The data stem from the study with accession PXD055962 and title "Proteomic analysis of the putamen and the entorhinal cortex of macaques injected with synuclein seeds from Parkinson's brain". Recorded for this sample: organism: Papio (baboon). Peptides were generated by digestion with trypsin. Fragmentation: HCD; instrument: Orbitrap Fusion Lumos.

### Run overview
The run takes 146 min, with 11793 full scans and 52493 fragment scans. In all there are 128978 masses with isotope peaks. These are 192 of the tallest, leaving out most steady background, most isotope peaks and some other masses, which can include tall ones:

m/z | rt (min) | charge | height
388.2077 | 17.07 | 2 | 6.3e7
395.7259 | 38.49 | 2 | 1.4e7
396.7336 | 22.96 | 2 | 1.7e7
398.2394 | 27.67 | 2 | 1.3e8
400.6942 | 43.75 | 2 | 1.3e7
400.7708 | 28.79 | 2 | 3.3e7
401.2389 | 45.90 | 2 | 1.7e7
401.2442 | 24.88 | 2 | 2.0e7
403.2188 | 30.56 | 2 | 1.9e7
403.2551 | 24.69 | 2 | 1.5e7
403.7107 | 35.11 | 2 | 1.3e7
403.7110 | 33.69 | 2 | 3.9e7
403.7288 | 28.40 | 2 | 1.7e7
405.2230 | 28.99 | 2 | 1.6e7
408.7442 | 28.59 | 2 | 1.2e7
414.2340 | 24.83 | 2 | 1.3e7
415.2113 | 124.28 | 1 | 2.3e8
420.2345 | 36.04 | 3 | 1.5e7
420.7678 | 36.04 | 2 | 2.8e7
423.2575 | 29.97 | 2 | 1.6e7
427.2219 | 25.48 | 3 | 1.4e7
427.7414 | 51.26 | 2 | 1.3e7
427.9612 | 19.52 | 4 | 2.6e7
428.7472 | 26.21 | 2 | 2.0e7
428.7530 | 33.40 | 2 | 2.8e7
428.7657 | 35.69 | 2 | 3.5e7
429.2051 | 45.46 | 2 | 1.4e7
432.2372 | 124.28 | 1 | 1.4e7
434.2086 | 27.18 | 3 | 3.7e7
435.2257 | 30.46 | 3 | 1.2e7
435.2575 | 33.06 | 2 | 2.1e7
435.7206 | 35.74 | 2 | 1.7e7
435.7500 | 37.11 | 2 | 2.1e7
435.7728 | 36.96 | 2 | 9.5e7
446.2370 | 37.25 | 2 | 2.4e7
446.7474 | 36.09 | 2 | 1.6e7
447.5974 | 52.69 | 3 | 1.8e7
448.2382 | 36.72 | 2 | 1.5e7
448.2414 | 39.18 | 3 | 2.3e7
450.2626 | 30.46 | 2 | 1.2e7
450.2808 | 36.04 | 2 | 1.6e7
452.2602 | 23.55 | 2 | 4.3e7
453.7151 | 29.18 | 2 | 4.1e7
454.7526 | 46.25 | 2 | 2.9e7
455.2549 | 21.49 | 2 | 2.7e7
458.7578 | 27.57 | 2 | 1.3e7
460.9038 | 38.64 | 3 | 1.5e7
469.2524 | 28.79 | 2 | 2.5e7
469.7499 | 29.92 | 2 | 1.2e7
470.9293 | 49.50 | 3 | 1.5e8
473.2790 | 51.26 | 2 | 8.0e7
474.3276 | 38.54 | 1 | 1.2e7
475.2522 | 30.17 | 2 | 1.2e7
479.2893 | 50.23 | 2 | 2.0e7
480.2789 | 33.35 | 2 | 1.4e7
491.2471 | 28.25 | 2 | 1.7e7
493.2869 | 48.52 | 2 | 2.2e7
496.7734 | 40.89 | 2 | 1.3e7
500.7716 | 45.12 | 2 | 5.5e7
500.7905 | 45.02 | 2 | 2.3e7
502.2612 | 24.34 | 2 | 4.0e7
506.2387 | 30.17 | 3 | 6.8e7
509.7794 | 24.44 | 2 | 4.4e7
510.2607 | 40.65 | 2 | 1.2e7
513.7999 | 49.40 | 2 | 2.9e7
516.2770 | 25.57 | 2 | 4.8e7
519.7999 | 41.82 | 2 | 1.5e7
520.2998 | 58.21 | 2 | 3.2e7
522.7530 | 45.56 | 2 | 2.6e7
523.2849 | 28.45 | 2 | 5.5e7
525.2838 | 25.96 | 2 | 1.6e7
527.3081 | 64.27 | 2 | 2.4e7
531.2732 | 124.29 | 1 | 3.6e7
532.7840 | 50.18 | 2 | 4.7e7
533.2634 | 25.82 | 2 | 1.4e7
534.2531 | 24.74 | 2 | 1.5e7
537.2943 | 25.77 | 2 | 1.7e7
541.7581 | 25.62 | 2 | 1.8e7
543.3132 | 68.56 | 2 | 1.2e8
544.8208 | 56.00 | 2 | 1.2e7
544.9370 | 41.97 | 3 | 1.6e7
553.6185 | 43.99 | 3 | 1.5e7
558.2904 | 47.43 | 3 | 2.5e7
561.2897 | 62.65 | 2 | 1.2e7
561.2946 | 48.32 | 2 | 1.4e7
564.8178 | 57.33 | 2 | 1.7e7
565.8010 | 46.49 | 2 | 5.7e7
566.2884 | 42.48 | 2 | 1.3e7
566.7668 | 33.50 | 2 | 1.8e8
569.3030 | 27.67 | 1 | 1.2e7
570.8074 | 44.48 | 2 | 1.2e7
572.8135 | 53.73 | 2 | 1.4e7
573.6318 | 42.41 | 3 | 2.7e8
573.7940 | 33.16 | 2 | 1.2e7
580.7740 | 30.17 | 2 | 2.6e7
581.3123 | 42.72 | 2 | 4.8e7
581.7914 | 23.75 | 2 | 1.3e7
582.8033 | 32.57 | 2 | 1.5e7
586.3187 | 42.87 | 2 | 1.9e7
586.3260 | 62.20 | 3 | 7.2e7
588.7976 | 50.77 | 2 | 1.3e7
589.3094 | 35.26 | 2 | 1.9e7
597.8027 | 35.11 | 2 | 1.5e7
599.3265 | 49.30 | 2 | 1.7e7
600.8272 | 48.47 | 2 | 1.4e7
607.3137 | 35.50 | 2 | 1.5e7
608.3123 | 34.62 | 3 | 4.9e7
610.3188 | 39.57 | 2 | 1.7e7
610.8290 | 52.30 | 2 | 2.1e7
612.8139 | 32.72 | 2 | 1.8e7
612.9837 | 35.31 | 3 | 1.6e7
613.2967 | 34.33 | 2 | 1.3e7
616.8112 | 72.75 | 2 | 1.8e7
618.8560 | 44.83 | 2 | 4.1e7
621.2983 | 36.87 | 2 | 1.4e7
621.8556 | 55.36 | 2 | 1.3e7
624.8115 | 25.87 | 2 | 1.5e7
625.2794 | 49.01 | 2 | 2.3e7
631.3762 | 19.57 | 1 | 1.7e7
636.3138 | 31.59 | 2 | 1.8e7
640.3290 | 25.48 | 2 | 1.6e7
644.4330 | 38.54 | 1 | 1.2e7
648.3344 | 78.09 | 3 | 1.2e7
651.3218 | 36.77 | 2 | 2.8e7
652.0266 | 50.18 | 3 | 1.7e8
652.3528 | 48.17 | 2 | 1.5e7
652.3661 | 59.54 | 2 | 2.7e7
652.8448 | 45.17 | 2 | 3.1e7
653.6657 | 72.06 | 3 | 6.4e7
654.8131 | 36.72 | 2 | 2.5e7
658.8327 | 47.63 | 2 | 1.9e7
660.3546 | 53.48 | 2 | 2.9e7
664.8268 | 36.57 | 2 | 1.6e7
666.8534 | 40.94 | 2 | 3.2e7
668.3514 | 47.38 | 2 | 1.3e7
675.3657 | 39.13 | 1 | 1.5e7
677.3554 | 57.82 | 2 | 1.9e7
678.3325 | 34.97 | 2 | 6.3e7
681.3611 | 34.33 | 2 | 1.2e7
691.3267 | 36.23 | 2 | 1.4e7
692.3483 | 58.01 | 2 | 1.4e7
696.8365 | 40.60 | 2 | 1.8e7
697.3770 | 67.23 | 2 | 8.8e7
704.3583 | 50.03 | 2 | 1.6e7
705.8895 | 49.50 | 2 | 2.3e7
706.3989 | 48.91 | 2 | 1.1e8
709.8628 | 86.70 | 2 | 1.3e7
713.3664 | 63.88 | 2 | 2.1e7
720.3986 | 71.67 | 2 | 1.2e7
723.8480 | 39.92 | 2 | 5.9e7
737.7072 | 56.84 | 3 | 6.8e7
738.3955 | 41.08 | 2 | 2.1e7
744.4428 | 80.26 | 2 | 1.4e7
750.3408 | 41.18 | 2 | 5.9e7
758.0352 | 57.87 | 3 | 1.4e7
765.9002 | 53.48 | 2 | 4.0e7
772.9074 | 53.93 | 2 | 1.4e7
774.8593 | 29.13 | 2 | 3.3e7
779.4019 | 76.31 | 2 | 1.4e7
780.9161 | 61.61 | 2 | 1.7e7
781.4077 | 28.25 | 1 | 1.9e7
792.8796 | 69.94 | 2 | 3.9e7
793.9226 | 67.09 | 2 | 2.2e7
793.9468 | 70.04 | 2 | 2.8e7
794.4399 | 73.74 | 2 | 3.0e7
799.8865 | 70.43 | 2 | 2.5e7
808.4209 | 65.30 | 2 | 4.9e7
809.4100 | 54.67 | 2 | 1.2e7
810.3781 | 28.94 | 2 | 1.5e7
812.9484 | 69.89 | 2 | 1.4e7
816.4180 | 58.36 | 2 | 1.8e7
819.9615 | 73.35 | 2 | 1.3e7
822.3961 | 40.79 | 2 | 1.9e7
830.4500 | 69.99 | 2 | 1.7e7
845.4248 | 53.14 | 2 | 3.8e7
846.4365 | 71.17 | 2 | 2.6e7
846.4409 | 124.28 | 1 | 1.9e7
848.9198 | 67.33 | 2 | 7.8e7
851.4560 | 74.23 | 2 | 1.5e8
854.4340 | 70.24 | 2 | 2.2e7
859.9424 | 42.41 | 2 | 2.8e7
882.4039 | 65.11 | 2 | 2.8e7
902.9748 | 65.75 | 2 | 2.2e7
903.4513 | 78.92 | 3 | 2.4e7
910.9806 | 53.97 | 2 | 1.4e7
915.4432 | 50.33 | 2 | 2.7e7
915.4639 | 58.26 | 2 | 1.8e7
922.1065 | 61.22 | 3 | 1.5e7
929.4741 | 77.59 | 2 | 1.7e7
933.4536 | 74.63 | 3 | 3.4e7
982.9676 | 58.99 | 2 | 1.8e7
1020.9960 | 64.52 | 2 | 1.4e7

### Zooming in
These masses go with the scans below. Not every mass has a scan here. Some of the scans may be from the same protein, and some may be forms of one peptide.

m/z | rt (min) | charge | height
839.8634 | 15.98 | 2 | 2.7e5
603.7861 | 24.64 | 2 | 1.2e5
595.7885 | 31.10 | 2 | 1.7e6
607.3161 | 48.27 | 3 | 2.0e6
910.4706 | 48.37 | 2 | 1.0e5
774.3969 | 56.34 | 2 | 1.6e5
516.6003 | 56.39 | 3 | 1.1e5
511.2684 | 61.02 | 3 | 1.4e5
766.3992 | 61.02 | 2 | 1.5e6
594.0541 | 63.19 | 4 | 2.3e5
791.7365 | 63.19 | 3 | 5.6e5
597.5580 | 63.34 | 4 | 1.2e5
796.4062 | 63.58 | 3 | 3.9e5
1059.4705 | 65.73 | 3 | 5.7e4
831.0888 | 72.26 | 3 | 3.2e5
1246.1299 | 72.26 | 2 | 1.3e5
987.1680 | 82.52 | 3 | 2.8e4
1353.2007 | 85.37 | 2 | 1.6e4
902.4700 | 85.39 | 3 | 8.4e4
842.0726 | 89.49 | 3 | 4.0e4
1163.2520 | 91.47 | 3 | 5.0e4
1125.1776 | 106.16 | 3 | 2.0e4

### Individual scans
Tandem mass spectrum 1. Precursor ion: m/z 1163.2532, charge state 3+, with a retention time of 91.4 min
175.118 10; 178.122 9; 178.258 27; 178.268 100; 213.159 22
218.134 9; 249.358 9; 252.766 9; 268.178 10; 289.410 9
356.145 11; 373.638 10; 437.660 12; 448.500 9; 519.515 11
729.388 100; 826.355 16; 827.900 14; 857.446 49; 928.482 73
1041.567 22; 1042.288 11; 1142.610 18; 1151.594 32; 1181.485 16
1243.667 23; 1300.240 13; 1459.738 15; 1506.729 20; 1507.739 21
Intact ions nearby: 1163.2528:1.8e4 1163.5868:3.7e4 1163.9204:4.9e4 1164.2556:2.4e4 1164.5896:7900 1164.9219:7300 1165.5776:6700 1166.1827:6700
Annotated peaks: 175.118 y1 +R, 729.388 y6, 857.446 y7 +Q, 928.482 y8 +A, 1041.567 y9 +L, 1142.610 y10 +T, 1243.667 y11 +T, 1459.738 y13 +SE, 213.159 b2 +VL, 1151.594 b10, 1506.729 b13 +PEE, 356.145 int(PEE), 1507.739 b13 13C
Leading candidate: VLLPIQDQEDPEEFYVLSETTLAQPQSLER
Probability correct: 0.90
From: UBX domain-containing protein 6 (UBXN6, A0A0A0MWB0, Papio anubis)

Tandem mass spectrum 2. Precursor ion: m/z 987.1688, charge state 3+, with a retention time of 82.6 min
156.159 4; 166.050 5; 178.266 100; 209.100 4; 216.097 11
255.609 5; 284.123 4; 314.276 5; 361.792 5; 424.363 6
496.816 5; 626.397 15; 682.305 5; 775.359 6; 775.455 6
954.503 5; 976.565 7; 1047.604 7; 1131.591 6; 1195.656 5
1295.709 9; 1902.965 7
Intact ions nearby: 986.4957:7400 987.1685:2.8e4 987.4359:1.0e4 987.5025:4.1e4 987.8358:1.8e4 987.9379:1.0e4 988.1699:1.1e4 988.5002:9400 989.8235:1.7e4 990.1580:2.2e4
Annotated peaks: 626.397 y6, 976.565 y10, 1047.604 y11 +A, 1295.709 y13 +TF, 216.097 b2 +TN, 682.305 b7-NH3, 284.123 int(PAD)
Leading candidate: TNTPADVFIVFTDNETFAGGVHPAVALR
Probability correct: 0.60
From: RNA-binding protein RO60 (RO60, A0A096N4D7, Papio anubis), if the peptide is right

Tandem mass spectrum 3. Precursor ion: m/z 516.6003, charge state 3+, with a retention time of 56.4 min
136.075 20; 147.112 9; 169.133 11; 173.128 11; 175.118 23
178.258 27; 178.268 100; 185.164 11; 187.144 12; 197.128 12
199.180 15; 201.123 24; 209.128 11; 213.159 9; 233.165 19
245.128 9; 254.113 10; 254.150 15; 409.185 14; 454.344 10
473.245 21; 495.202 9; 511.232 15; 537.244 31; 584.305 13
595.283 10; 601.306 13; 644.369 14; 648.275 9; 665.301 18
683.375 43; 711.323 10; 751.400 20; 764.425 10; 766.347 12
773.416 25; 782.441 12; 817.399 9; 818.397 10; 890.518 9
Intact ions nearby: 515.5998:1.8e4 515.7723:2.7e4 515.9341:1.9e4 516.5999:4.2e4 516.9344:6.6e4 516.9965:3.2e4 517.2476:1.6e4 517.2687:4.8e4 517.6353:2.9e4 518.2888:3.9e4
Annotated peaks: 175.118 y1 +R, 409.185 y3 +SM[+15.9949], 537.244 y4 +Q, 665.301 y5 +Q, 766.347 y6 +T, 197.128 b2 +VP, 683.375 b6, 782.441 b7 +V, 473.245 y4-CH4SO, 601.306 y5-CH4SO, 648.275 y5-NH3, 764.425 b7-H2O, 169.133 a2, 584.305 int(PPFLE)
Leading candidate: VPPFLEVTQQSM[+15.9949]R
Probability correct: 0.99
From: Ig-like domain-containing protein (A0A8I5N554, Papio anubis)

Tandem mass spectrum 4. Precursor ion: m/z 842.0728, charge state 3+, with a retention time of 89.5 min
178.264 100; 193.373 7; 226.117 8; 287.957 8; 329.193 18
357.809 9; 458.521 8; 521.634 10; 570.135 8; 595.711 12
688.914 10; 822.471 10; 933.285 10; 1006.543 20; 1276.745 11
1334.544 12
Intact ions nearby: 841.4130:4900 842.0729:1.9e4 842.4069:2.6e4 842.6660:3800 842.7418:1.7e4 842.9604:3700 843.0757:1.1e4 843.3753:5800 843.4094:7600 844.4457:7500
Annotated peaks: 329.193 y3 +PGR, 1006.543 y9, 1334.544 b11
Leading candidate: DRYDAFC[+57.0215]FTSALAGQVFFVPGR
Probability correct: 0.60
From: Hyaluronan and proteoglycan link protein 2 (HAPLN2, A0A096MRW4, Papio anubis), if the peptide is right

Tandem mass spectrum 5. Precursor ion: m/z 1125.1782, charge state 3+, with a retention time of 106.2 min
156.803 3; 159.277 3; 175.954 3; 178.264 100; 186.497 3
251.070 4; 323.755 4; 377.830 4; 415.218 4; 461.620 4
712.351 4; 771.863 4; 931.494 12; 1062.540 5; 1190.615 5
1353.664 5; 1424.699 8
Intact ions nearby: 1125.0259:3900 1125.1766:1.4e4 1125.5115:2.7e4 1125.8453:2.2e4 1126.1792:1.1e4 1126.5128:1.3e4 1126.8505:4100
Annotated peaks: 931.494 y8, 1062.540 y9 +M, 1353.664 y11 +YQ, 1424.699 y12 +A
Leading candidate: LC[+57.0215]GGDDDAAGQFFPEAAQVAYQMWELSAVAR
Probability correct: 0.60
From: Annexin (ANXA6, A0A2I3LXD9, Papio anubis), if the peptide is right

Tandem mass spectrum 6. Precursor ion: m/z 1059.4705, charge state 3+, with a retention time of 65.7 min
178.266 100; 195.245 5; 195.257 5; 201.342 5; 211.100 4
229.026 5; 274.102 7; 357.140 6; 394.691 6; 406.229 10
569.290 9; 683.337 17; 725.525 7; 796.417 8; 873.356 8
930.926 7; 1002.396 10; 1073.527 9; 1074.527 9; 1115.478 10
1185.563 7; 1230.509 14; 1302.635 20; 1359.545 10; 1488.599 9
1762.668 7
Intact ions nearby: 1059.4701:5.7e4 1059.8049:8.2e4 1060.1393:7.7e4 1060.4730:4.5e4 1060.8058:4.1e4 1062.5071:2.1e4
Annotated peaks: 406.229 y4, 569.290 y5 +Y, 683.337 y6 +N, 796.417 y7 +I, 1073.527 y9 +NY, 1302.635 y11 +TQ, 873.356 b7, 1002.396 b8 +E, 1115.478 b9 +L, 1230.509 b10 +D, 1359.545 b11 +E, 1488.599 b12 +E, 274.102 int(TGD), 1074.527 y9 13C
Leading candidate: C[+57.0215]GFIHE[+14.0157]DELDEETGDITQNYINYGTTK
Probability correct: 0.20
Other possibilities: C[+57.0215]GFIHED[+14.0157]ELDEETGDITQNYINYGTTK [0.15]
The peaks do not settle the modification site.
From: Solute carrier family 17 member 6 (SLC17A6, A0A096MX10, Papio anubis), if the peptide is right

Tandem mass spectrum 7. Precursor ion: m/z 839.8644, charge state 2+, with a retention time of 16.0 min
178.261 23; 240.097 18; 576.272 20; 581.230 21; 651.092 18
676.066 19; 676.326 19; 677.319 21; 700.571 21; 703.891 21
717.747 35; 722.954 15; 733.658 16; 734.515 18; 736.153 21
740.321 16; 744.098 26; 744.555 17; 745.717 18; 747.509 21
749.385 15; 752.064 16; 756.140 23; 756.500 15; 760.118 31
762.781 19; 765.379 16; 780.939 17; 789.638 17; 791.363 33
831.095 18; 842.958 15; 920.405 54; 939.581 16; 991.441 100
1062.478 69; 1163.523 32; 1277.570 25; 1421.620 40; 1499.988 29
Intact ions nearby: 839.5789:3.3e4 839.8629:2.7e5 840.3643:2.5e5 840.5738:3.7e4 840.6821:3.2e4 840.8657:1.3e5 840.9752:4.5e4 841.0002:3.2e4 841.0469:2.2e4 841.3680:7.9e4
Annotated peaks: 576.272 y5, 677.319 y6 +T, 791.363 y7 +N, 920.405 y8 +E, 991.441 y9 +A, 1062.478 y10 +A, 1163.523 y11 +T, 1277.570 y12 +N, 1421.620 y14 +GS, 240.097 b2-H2O
Leading candidate: EQGSNTAAENTGTNER
Probability correct: 0.99
From: Ig-like domain-containing protein (A0A8I5N554, Papio anubis)

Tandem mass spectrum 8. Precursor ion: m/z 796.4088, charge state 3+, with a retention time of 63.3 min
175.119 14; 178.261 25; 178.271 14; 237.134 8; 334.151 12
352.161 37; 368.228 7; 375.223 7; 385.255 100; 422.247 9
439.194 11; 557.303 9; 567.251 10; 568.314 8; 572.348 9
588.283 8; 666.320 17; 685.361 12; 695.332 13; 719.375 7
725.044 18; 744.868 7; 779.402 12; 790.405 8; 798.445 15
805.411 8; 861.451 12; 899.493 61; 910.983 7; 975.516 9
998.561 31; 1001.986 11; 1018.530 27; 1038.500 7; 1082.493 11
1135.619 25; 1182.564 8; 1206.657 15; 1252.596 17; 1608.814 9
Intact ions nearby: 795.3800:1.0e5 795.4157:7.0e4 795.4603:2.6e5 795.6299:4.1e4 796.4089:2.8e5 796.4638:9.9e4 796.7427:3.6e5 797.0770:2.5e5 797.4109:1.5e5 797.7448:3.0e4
Annotated peaks: 175.119 y1 +R, 385.255 y3 +PL, 557.303 y5 +GD, 685.361 y6 +Q, 798.445 y7 +L, 899.493 y8 +T, 998.561 y9 +V, 1135.619 y10 +H, 568.314 y10(2+), 1206.657 y11 +A, 1608.814 y14 +C[+71.0371]EV, 861.451 y15(2+) +I, 910.983 y16(2+) +V, 1018.530 y18(2+) +SQ, 725.044 y19(3+) +H, 352.161 b3 +DVH, 439.194 b4 +S, 567.251 b5 +Q, 666.320 b6 +V, 779.402 b7 +I, 1082.493 b9 +C[+71.0371]E, 1252.596 b11 +VA, 695.332 b12(2+) +H, 744.868 b13(2+) +V, 1001.986 b18(2+), 368.228 y3-NH3, 334.151 b3-H2O, 790.405 prec-H2O(3+), 237.134 int(VH)
Leading candidate: DVHSQVIC[+71.0371]EVAHVTLQGDPLR
Probability correct: 0.75
From: Ig-like domain-containing protein (A0A8I5N554, Papio anubis), if the peptide is right

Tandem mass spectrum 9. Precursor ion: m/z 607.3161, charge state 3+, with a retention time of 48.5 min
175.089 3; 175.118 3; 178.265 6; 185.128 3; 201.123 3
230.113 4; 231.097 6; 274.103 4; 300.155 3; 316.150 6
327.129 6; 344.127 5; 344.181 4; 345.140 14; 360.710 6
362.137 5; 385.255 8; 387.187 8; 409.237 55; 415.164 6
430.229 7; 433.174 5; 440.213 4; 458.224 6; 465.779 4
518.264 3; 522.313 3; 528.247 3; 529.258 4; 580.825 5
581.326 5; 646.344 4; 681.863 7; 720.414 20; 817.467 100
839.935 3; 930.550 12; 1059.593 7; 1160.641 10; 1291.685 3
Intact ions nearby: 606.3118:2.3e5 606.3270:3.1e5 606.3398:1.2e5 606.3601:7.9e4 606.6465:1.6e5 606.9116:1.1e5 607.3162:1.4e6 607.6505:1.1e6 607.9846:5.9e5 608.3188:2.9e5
Annotated peaks: 175.118 y1 +R, 385.255 y3 +PI, 522.313 y4 +H, 720.414 y6 +PT, 360.710 y6(2+), 817.467 y7 +P, 409.237 y7(2+), 930.550 y8 +L, 465.779 y8(2+), 1059.593 y9 +E, 1160.641 y10 +T, 580.825 y10(2+), 1291.685 y11 +M, 646.344 y11(2+), 681.863 y12(2+) +A, 230.113 b3 +AAS, 345.140 b4 +D, 458.224 b5 +I, 529.258 b6 +A, 327.129 b4-H2O, 440.213 b5-H2O, 430.229 a5, 185.128 int(IA), 231.097 int(TE), 274.103 int(ASD), 300.155 int(DIA), 316.150 int(SDI), 344.127 int(MTE-H2O), 344.181 int(TEL), 362.137 int(MTE), 387.187 int(ASDI), 433.174 int(AMTE), 581.326 y10(2+) 13C
Leading candidate: AASDIAMTELPPTHPIR
Probability correct: 0.99
From: 14-3-3 protein epsilon (YWHAE, A0A096P296, Papio anubis)

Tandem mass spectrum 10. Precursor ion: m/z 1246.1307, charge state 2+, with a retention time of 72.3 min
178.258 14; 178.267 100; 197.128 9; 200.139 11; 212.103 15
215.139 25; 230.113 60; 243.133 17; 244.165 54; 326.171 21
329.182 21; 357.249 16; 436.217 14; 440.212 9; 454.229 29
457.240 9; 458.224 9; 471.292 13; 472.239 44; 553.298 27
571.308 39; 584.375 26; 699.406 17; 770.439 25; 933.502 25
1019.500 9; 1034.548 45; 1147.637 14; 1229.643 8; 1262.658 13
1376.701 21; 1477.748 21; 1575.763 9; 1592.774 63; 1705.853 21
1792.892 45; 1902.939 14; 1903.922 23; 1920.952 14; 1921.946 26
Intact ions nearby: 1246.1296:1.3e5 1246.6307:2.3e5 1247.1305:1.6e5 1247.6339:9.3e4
Annotated peaks: 244.165 y2 +PK, 357.249 y3 +L, 471.292 y4 +N, 584.375 y5 +L, 699.406 y6 +D, 770.439 y7 +A, 933.502 y8 +Y, 1034.548 y9 +T, 1147.637 y10 +I, 1262.658 y11 +D, 1376.701 y12 +N, 1477.748 y13 +T, 1592.774 y14 +D, 1705.853 y15 +L, 1920.952 y17 +QS, 243.133 b2 +EI, 472.239 b4 +TQ, 571.308 b5 +V, 1575.763 y14-NH3, 1902.939 y17-H2O, 1903.922 y17-NH3, 326.171 b3-H2O, 454.229 b4-H2O, 553.298 b5-H2O, 215.139 a2, 212.103 int(TQ-H2O), 230.113 int(TQ), 329.182 int(TQV), 457.240 int(TQVQ), 1921.946 y17 13C
Leading candidate: EITQVQSLDTNDITYADLNLPK
Probability correct: 0.99
From: Ig-like domain-containing protein (A0A8I5N554, Papio anubis)

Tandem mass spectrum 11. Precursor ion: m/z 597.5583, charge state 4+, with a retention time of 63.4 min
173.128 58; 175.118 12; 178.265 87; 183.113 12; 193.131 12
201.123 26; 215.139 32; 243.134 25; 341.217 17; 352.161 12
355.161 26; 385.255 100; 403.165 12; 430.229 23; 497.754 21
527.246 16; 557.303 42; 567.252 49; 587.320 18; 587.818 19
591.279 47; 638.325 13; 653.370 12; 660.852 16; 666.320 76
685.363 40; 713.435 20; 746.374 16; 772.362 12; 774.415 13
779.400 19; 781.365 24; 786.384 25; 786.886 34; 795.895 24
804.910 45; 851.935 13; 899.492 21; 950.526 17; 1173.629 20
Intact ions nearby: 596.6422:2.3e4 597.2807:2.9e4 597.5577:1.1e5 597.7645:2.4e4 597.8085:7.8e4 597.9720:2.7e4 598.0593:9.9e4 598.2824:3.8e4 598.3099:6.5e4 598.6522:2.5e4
Annotated peaks: 175.118 y1 +R, 385.255 y3 +PL, 193.131 y3(2+), 557.303 y5 +GD, 685.363 y6 +Q, 899.492 y8 +TL, 653.370 y12(2+), 804.910 y14(2+) +C[+71.0371]E, 352.161 b3 +DVH, 567.252 b5 +SQ, 666.320 b6 +V, 779.400 b7 +I, 591.279 b10(2+) +C[+71.0371]EV, 851.935 b15(2+), 786.384 b14-H2O(2+), 638.325 a6, 173.128 int(VT-CO), 183.113 int(VT-H2O), 201.123 int(VT), 215.139 int(TL), 341.217 int(QVI), 403.165 int(C[+71.0371]EV), 786.886 b14-H2O(2+) 13C
Leading candidate: DVHSQVIC[+71.0371]EVAHVTLQGDPLR
Probability correct: 0.70
From: Ig-like domain-containing protein (A0A8I5N554, Papio anubis), if the peptide is right

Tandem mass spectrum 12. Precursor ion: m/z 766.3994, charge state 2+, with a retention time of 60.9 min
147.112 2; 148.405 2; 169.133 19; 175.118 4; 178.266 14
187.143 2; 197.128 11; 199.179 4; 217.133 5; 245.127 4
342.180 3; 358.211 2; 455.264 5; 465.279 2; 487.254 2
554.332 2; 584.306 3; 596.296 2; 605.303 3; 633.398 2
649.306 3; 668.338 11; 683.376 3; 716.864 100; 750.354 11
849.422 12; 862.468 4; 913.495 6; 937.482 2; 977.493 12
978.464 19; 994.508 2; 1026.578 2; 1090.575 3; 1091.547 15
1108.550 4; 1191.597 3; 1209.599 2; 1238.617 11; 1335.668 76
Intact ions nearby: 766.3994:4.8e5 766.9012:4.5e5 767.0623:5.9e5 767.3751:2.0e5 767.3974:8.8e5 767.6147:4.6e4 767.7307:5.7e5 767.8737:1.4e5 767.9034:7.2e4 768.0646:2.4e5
Against scan 3, this peptide measures about 15.99 Da lighter. Shared peaks include that scan's b2, b6 and y1. Moved by the same mass: scan 3's y5 to 649.306, y6 to 750.354.
Annotated peaks: 175.118 y1 +R, 649.306 y5, 750.354 y6 +T, 849.422 y7 +V, 978.464 y8 +E, 1091.547 y9 +L, 1238.617 y10 +F, 1335.668 y11 +P, 668.338 y11(2+), 716.864 y12(2+) +P, 197.128 b2 +VP, 554.332 b5 +PFL, 683.376 b6 +E, 169.133 a2, 217.133 int(PF-CO), 245.127 int(PF), 342.180 int(PPF), 358.211 int(PFL), 455.264 int(PPFL), 487.254 int(PFLE), 584.306 int(PPFLE)
Leading candidate: VPPFLEVTQQSMR
Probability correct: 0.99
From: Ig-like domain-containing protein (A0A8I5N554, Papio anubis)
Further peaks fit a co-eluting peptide: IITHPNFNGNTLDNDIM[+15.9949]LIK (3+), giving 147.112 y1, 465.279 b4, 633.398 y5, 862.468 y7, 937.482 b8, 977.493 y8, 994.508 b9, 1090.575 y9, 1108.550 b10, 1209.599 b11

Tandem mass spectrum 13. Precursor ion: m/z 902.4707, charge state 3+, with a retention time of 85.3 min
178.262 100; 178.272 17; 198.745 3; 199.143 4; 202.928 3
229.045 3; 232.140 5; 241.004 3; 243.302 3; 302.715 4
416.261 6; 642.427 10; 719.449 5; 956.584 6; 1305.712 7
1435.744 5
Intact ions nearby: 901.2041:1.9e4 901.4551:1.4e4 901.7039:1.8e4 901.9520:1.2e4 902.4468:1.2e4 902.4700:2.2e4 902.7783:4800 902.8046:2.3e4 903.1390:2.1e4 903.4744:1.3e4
Annotated peaks: 232.140 y2 +GR, 416.261 y4 +AI, 642.427 y6 +LL, 956.584 y9 +NTV, 1305.712 y12 +GEY, 199.143 b2 +VV
Leading candidate: VVAQSTNSEEIIEGEYNTVLLAIGR
Probability correct: 0.90
From: Thioredoxin reductase 1, cytoplasmic (TXNRD1, A0A096N357, Papio anubis)

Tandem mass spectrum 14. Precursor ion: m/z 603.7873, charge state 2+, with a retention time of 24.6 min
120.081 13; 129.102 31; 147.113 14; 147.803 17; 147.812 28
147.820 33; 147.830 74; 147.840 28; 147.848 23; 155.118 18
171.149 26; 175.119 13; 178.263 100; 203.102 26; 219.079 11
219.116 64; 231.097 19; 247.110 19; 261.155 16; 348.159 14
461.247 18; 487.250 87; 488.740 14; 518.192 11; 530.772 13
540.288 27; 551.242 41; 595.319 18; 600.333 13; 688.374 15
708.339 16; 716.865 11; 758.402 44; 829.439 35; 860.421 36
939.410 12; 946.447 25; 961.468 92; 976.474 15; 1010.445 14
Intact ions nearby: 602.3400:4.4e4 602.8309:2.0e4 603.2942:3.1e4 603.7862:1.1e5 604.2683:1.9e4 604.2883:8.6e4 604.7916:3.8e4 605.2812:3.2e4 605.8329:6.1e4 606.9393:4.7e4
Annotated peaks: 147.113 y1 +K, 261.155 y2 +N, 487.250 y4 +PE, 600.333 y5 +L, 758.402 y7 +SA, 829.439 y8 +A, 976.474 y9 +M[+15.9949], 488.740 y9(2+), 231.097 b2 +TE, 129.102 y1-H2O, 518.192 b5-H2O, 203.102 a2
Leading candidate: TEM[+15.9949]ASALPENK
Probability correct: 0.99
From: Ig-like domain-containing protein (A0A8I5N554, Papio anubis)

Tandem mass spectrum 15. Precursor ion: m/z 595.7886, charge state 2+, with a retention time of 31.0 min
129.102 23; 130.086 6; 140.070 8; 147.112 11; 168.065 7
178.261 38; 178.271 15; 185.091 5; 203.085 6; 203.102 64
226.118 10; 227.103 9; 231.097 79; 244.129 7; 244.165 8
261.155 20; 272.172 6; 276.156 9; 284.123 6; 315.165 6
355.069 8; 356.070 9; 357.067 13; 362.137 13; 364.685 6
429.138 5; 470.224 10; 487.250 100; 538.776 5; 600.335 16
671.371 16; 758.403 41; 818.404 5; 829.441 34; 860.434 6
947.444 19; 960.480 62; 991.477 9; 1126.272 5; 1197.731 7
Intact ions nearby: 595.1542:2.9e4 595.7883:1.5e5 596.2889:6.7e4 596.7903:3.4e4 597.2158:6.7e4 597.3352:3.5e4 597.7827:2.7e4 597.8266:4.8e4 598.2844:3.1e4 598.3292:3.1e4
Compared with scan 14, the neutral mass is about 16.00 Da lighter. Recurring here: that scan's b2, y1, y2, y4, y5, y7 and y8. Shifted by that mass: that scan's y9 to 960.480.
Annotated peaks: 147.112 y1 +K, 261.155 y2 +N, 487.250 y4 +PE, 600.335 y5 +L, 671.371 y6 +A, 758.403 y7 +S, 829.441 y8 +A, 960.480 y9 +M, 231.097 b2 +TE, 362.137 b3 +M, 129.102 y1-H2O, 130.086 y1-NH3, 244.129 y2-NH3, 470.224 y4-NH3, 203.102 a2, 203.085 int(MA), 227.103 int(PE)
Leading candidate: TEMASALPENK
Probability correct: 0.99
From: Ig-like domain-containing protein (A0A8I5N554, Papio anubis)

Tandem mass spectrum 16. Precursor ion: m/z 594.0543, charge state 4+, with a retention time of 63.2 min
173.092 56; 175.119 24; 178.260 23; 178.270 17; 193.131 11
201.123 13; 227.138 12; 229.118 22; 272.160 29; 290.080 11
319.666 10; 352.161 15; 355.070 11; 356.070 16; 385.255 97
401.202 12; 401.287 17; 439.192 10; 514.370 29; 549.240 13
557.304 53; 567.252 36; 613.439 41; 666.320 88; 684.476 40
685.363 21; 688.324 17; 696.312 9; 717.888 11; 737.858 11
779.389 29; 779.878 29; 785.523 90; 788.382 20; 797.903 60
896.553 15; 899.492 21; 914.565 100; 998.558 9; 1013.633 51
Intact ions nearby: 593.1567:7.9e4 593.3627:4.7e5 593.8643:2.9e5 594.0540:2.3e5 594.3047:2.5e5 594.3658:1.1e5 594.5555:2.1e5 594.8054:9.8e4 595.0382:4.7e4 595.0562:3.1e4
Annotated peaks: 175.119 y1 +R, 385.255 y3 +PL, 193.131 y3(2+), 557.304 y5 +GD, 685.363 y6 +Q, 899.492 y8 +TL, 998.558 y9 +V, 717.888 y13(2+), 797.903 y14(2+) +C[+57.0215], 352.161 b3 +DVH, 439.192 b4 +S, 567.252 b5 +Q, 666.320 b6 +V, 688.324 b12(2+), 737.858 b13(2+) +V, 788.382 b14(2+) +T, 549.240 b5-H2O, 201.123 int(VT), 229.118 int(EV), 290.080 int(C[+57.0215]E)
Leading candidate: DVHSQVIC[+57.0215]EVAHVTLQGDPLR
Probability correct: 0.99
From: Ig-like domain-containing protein (A0A8I5N554, Papio anubis)
Further peaks fit a co-eluting peptide: TAVETAVLLLR (2+), giving 173.092 b2, 272.160 b3, 401.202 b4, 401.287 y3, 514.370 y4, 613.439 y5, 684.476 y6, 785.523 y7, 914.565 y8, 1013.633 y9

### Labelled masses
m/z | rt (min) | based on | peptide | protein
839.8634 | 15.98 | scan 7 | EQGSNTAAENTGTNER | Ig-like domain-containing protein (A0A8I5N554)
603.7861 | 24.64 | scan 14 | TEM[+15.9949]ASALPENK | Ig-like domain-containing protein (A0A8I5N554)
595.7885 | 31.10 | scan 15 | TEMASALPENK | Ig-like domain-containing protein (A0A8I5N554)
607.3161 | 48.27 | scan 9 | AASDIAMTELPPTHPIR | YWHAE
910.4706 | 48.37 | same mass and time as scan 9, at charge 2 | AASDIAMTELPPTHPIR | YWHAE
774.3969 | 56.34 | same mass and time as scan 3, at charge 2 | VPPFLEVTQQSM[+15.9949]R | Ig-like domain-containing protein (A0A8I5N554)
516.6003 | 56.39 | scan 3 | VPPFLEVTQQSM[+15.9949]R | Ig-like domain-containing protein (A0A8I5N554)
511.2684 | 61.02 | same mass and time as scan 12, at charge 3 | VPPFLEVTQQSMR | Ig-like domain-containing protein (A0A8I5N554)
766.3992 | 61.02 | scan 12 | VPPFLEVTQQSMR | Ig-like domain-containing protein (A0A8I5N554)
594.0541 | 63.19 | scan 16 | DVHSQVIC[+57.0215]EVAHVTLQGDPLR | Ig-like domain-containing protein (A0A8I5N554)
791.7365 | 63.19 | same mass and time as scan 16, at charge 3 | DVHSQVIC[+57.0215]EVAHVTLQGDPLR | Ig-like domain-containing protein (A0A8I5N554)
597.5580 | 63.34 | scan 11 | DVHSQVIC[+71.0371]EVAHVTLQGDPLR (uncertain) | Ig-like domain-containing protein (A0A8I5N554), if the peptide is right
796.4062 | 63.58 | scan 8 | DVHSQVIC[+71.0371]EVAHVTLQGDPLR (uncertain) | Ig-like domain-containing protein (A0A8I5N554), if the peptide is right
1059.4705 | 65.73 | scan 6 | C[+57.0215]GFIHE[+14.0157]DELDEETGDITQNYINYGTTK (only a guess) | SLC17A6, if the peptide is right
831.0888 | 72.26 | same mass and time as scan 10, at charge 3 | EITQVQSLDTNDITYADLNLPK | Ig-like domain-containing protein (A0A8I5N554)
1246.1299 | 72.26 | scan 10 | EITQVQSLDTNDITYADLNLPK | Ig-like domain-containing protein (A0A8I5N554)
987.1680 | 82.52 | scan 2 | TNTPADVFIVFTDNETFAGGVHPAVALR (uncertain) | RO60, if the peptide is right
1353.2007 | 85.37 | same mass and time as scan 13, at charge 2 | VVAQSTNSEEIIEGEYNTVLLAIGR | TXNRD1
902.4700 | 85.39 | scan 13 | VVAQSTNSEEIIEGEYNTVLLAIGR | TXNRD1
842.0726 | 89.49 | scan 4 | DRYDAFC[+57.0215]FTSALAGQVFFVPGR (uncertain) | HAPLN2, if the peptide is right
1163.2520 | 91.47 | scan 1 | VLLPIQDQEDPEEFYVLSETTLAQPQSLER | UBXN6
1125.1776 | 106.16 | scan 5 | LC[+57.0215]GGDDDAAGQFFPEAAQVAYQMWELSAVAR (uncertain) | ANXA6, if the peptide is right

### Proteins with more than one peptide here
- Scans 3, 7, 10, 12, 14, 15 and 16: 5 peptides of Ig-like domain-containing protein (A0A8I5N554, Papio anubis). These scans cover residues 220-240, 251-263, 295-305, 354-369 and 418-439 of its 507 residues. Scans 8 and 11 may belong here too.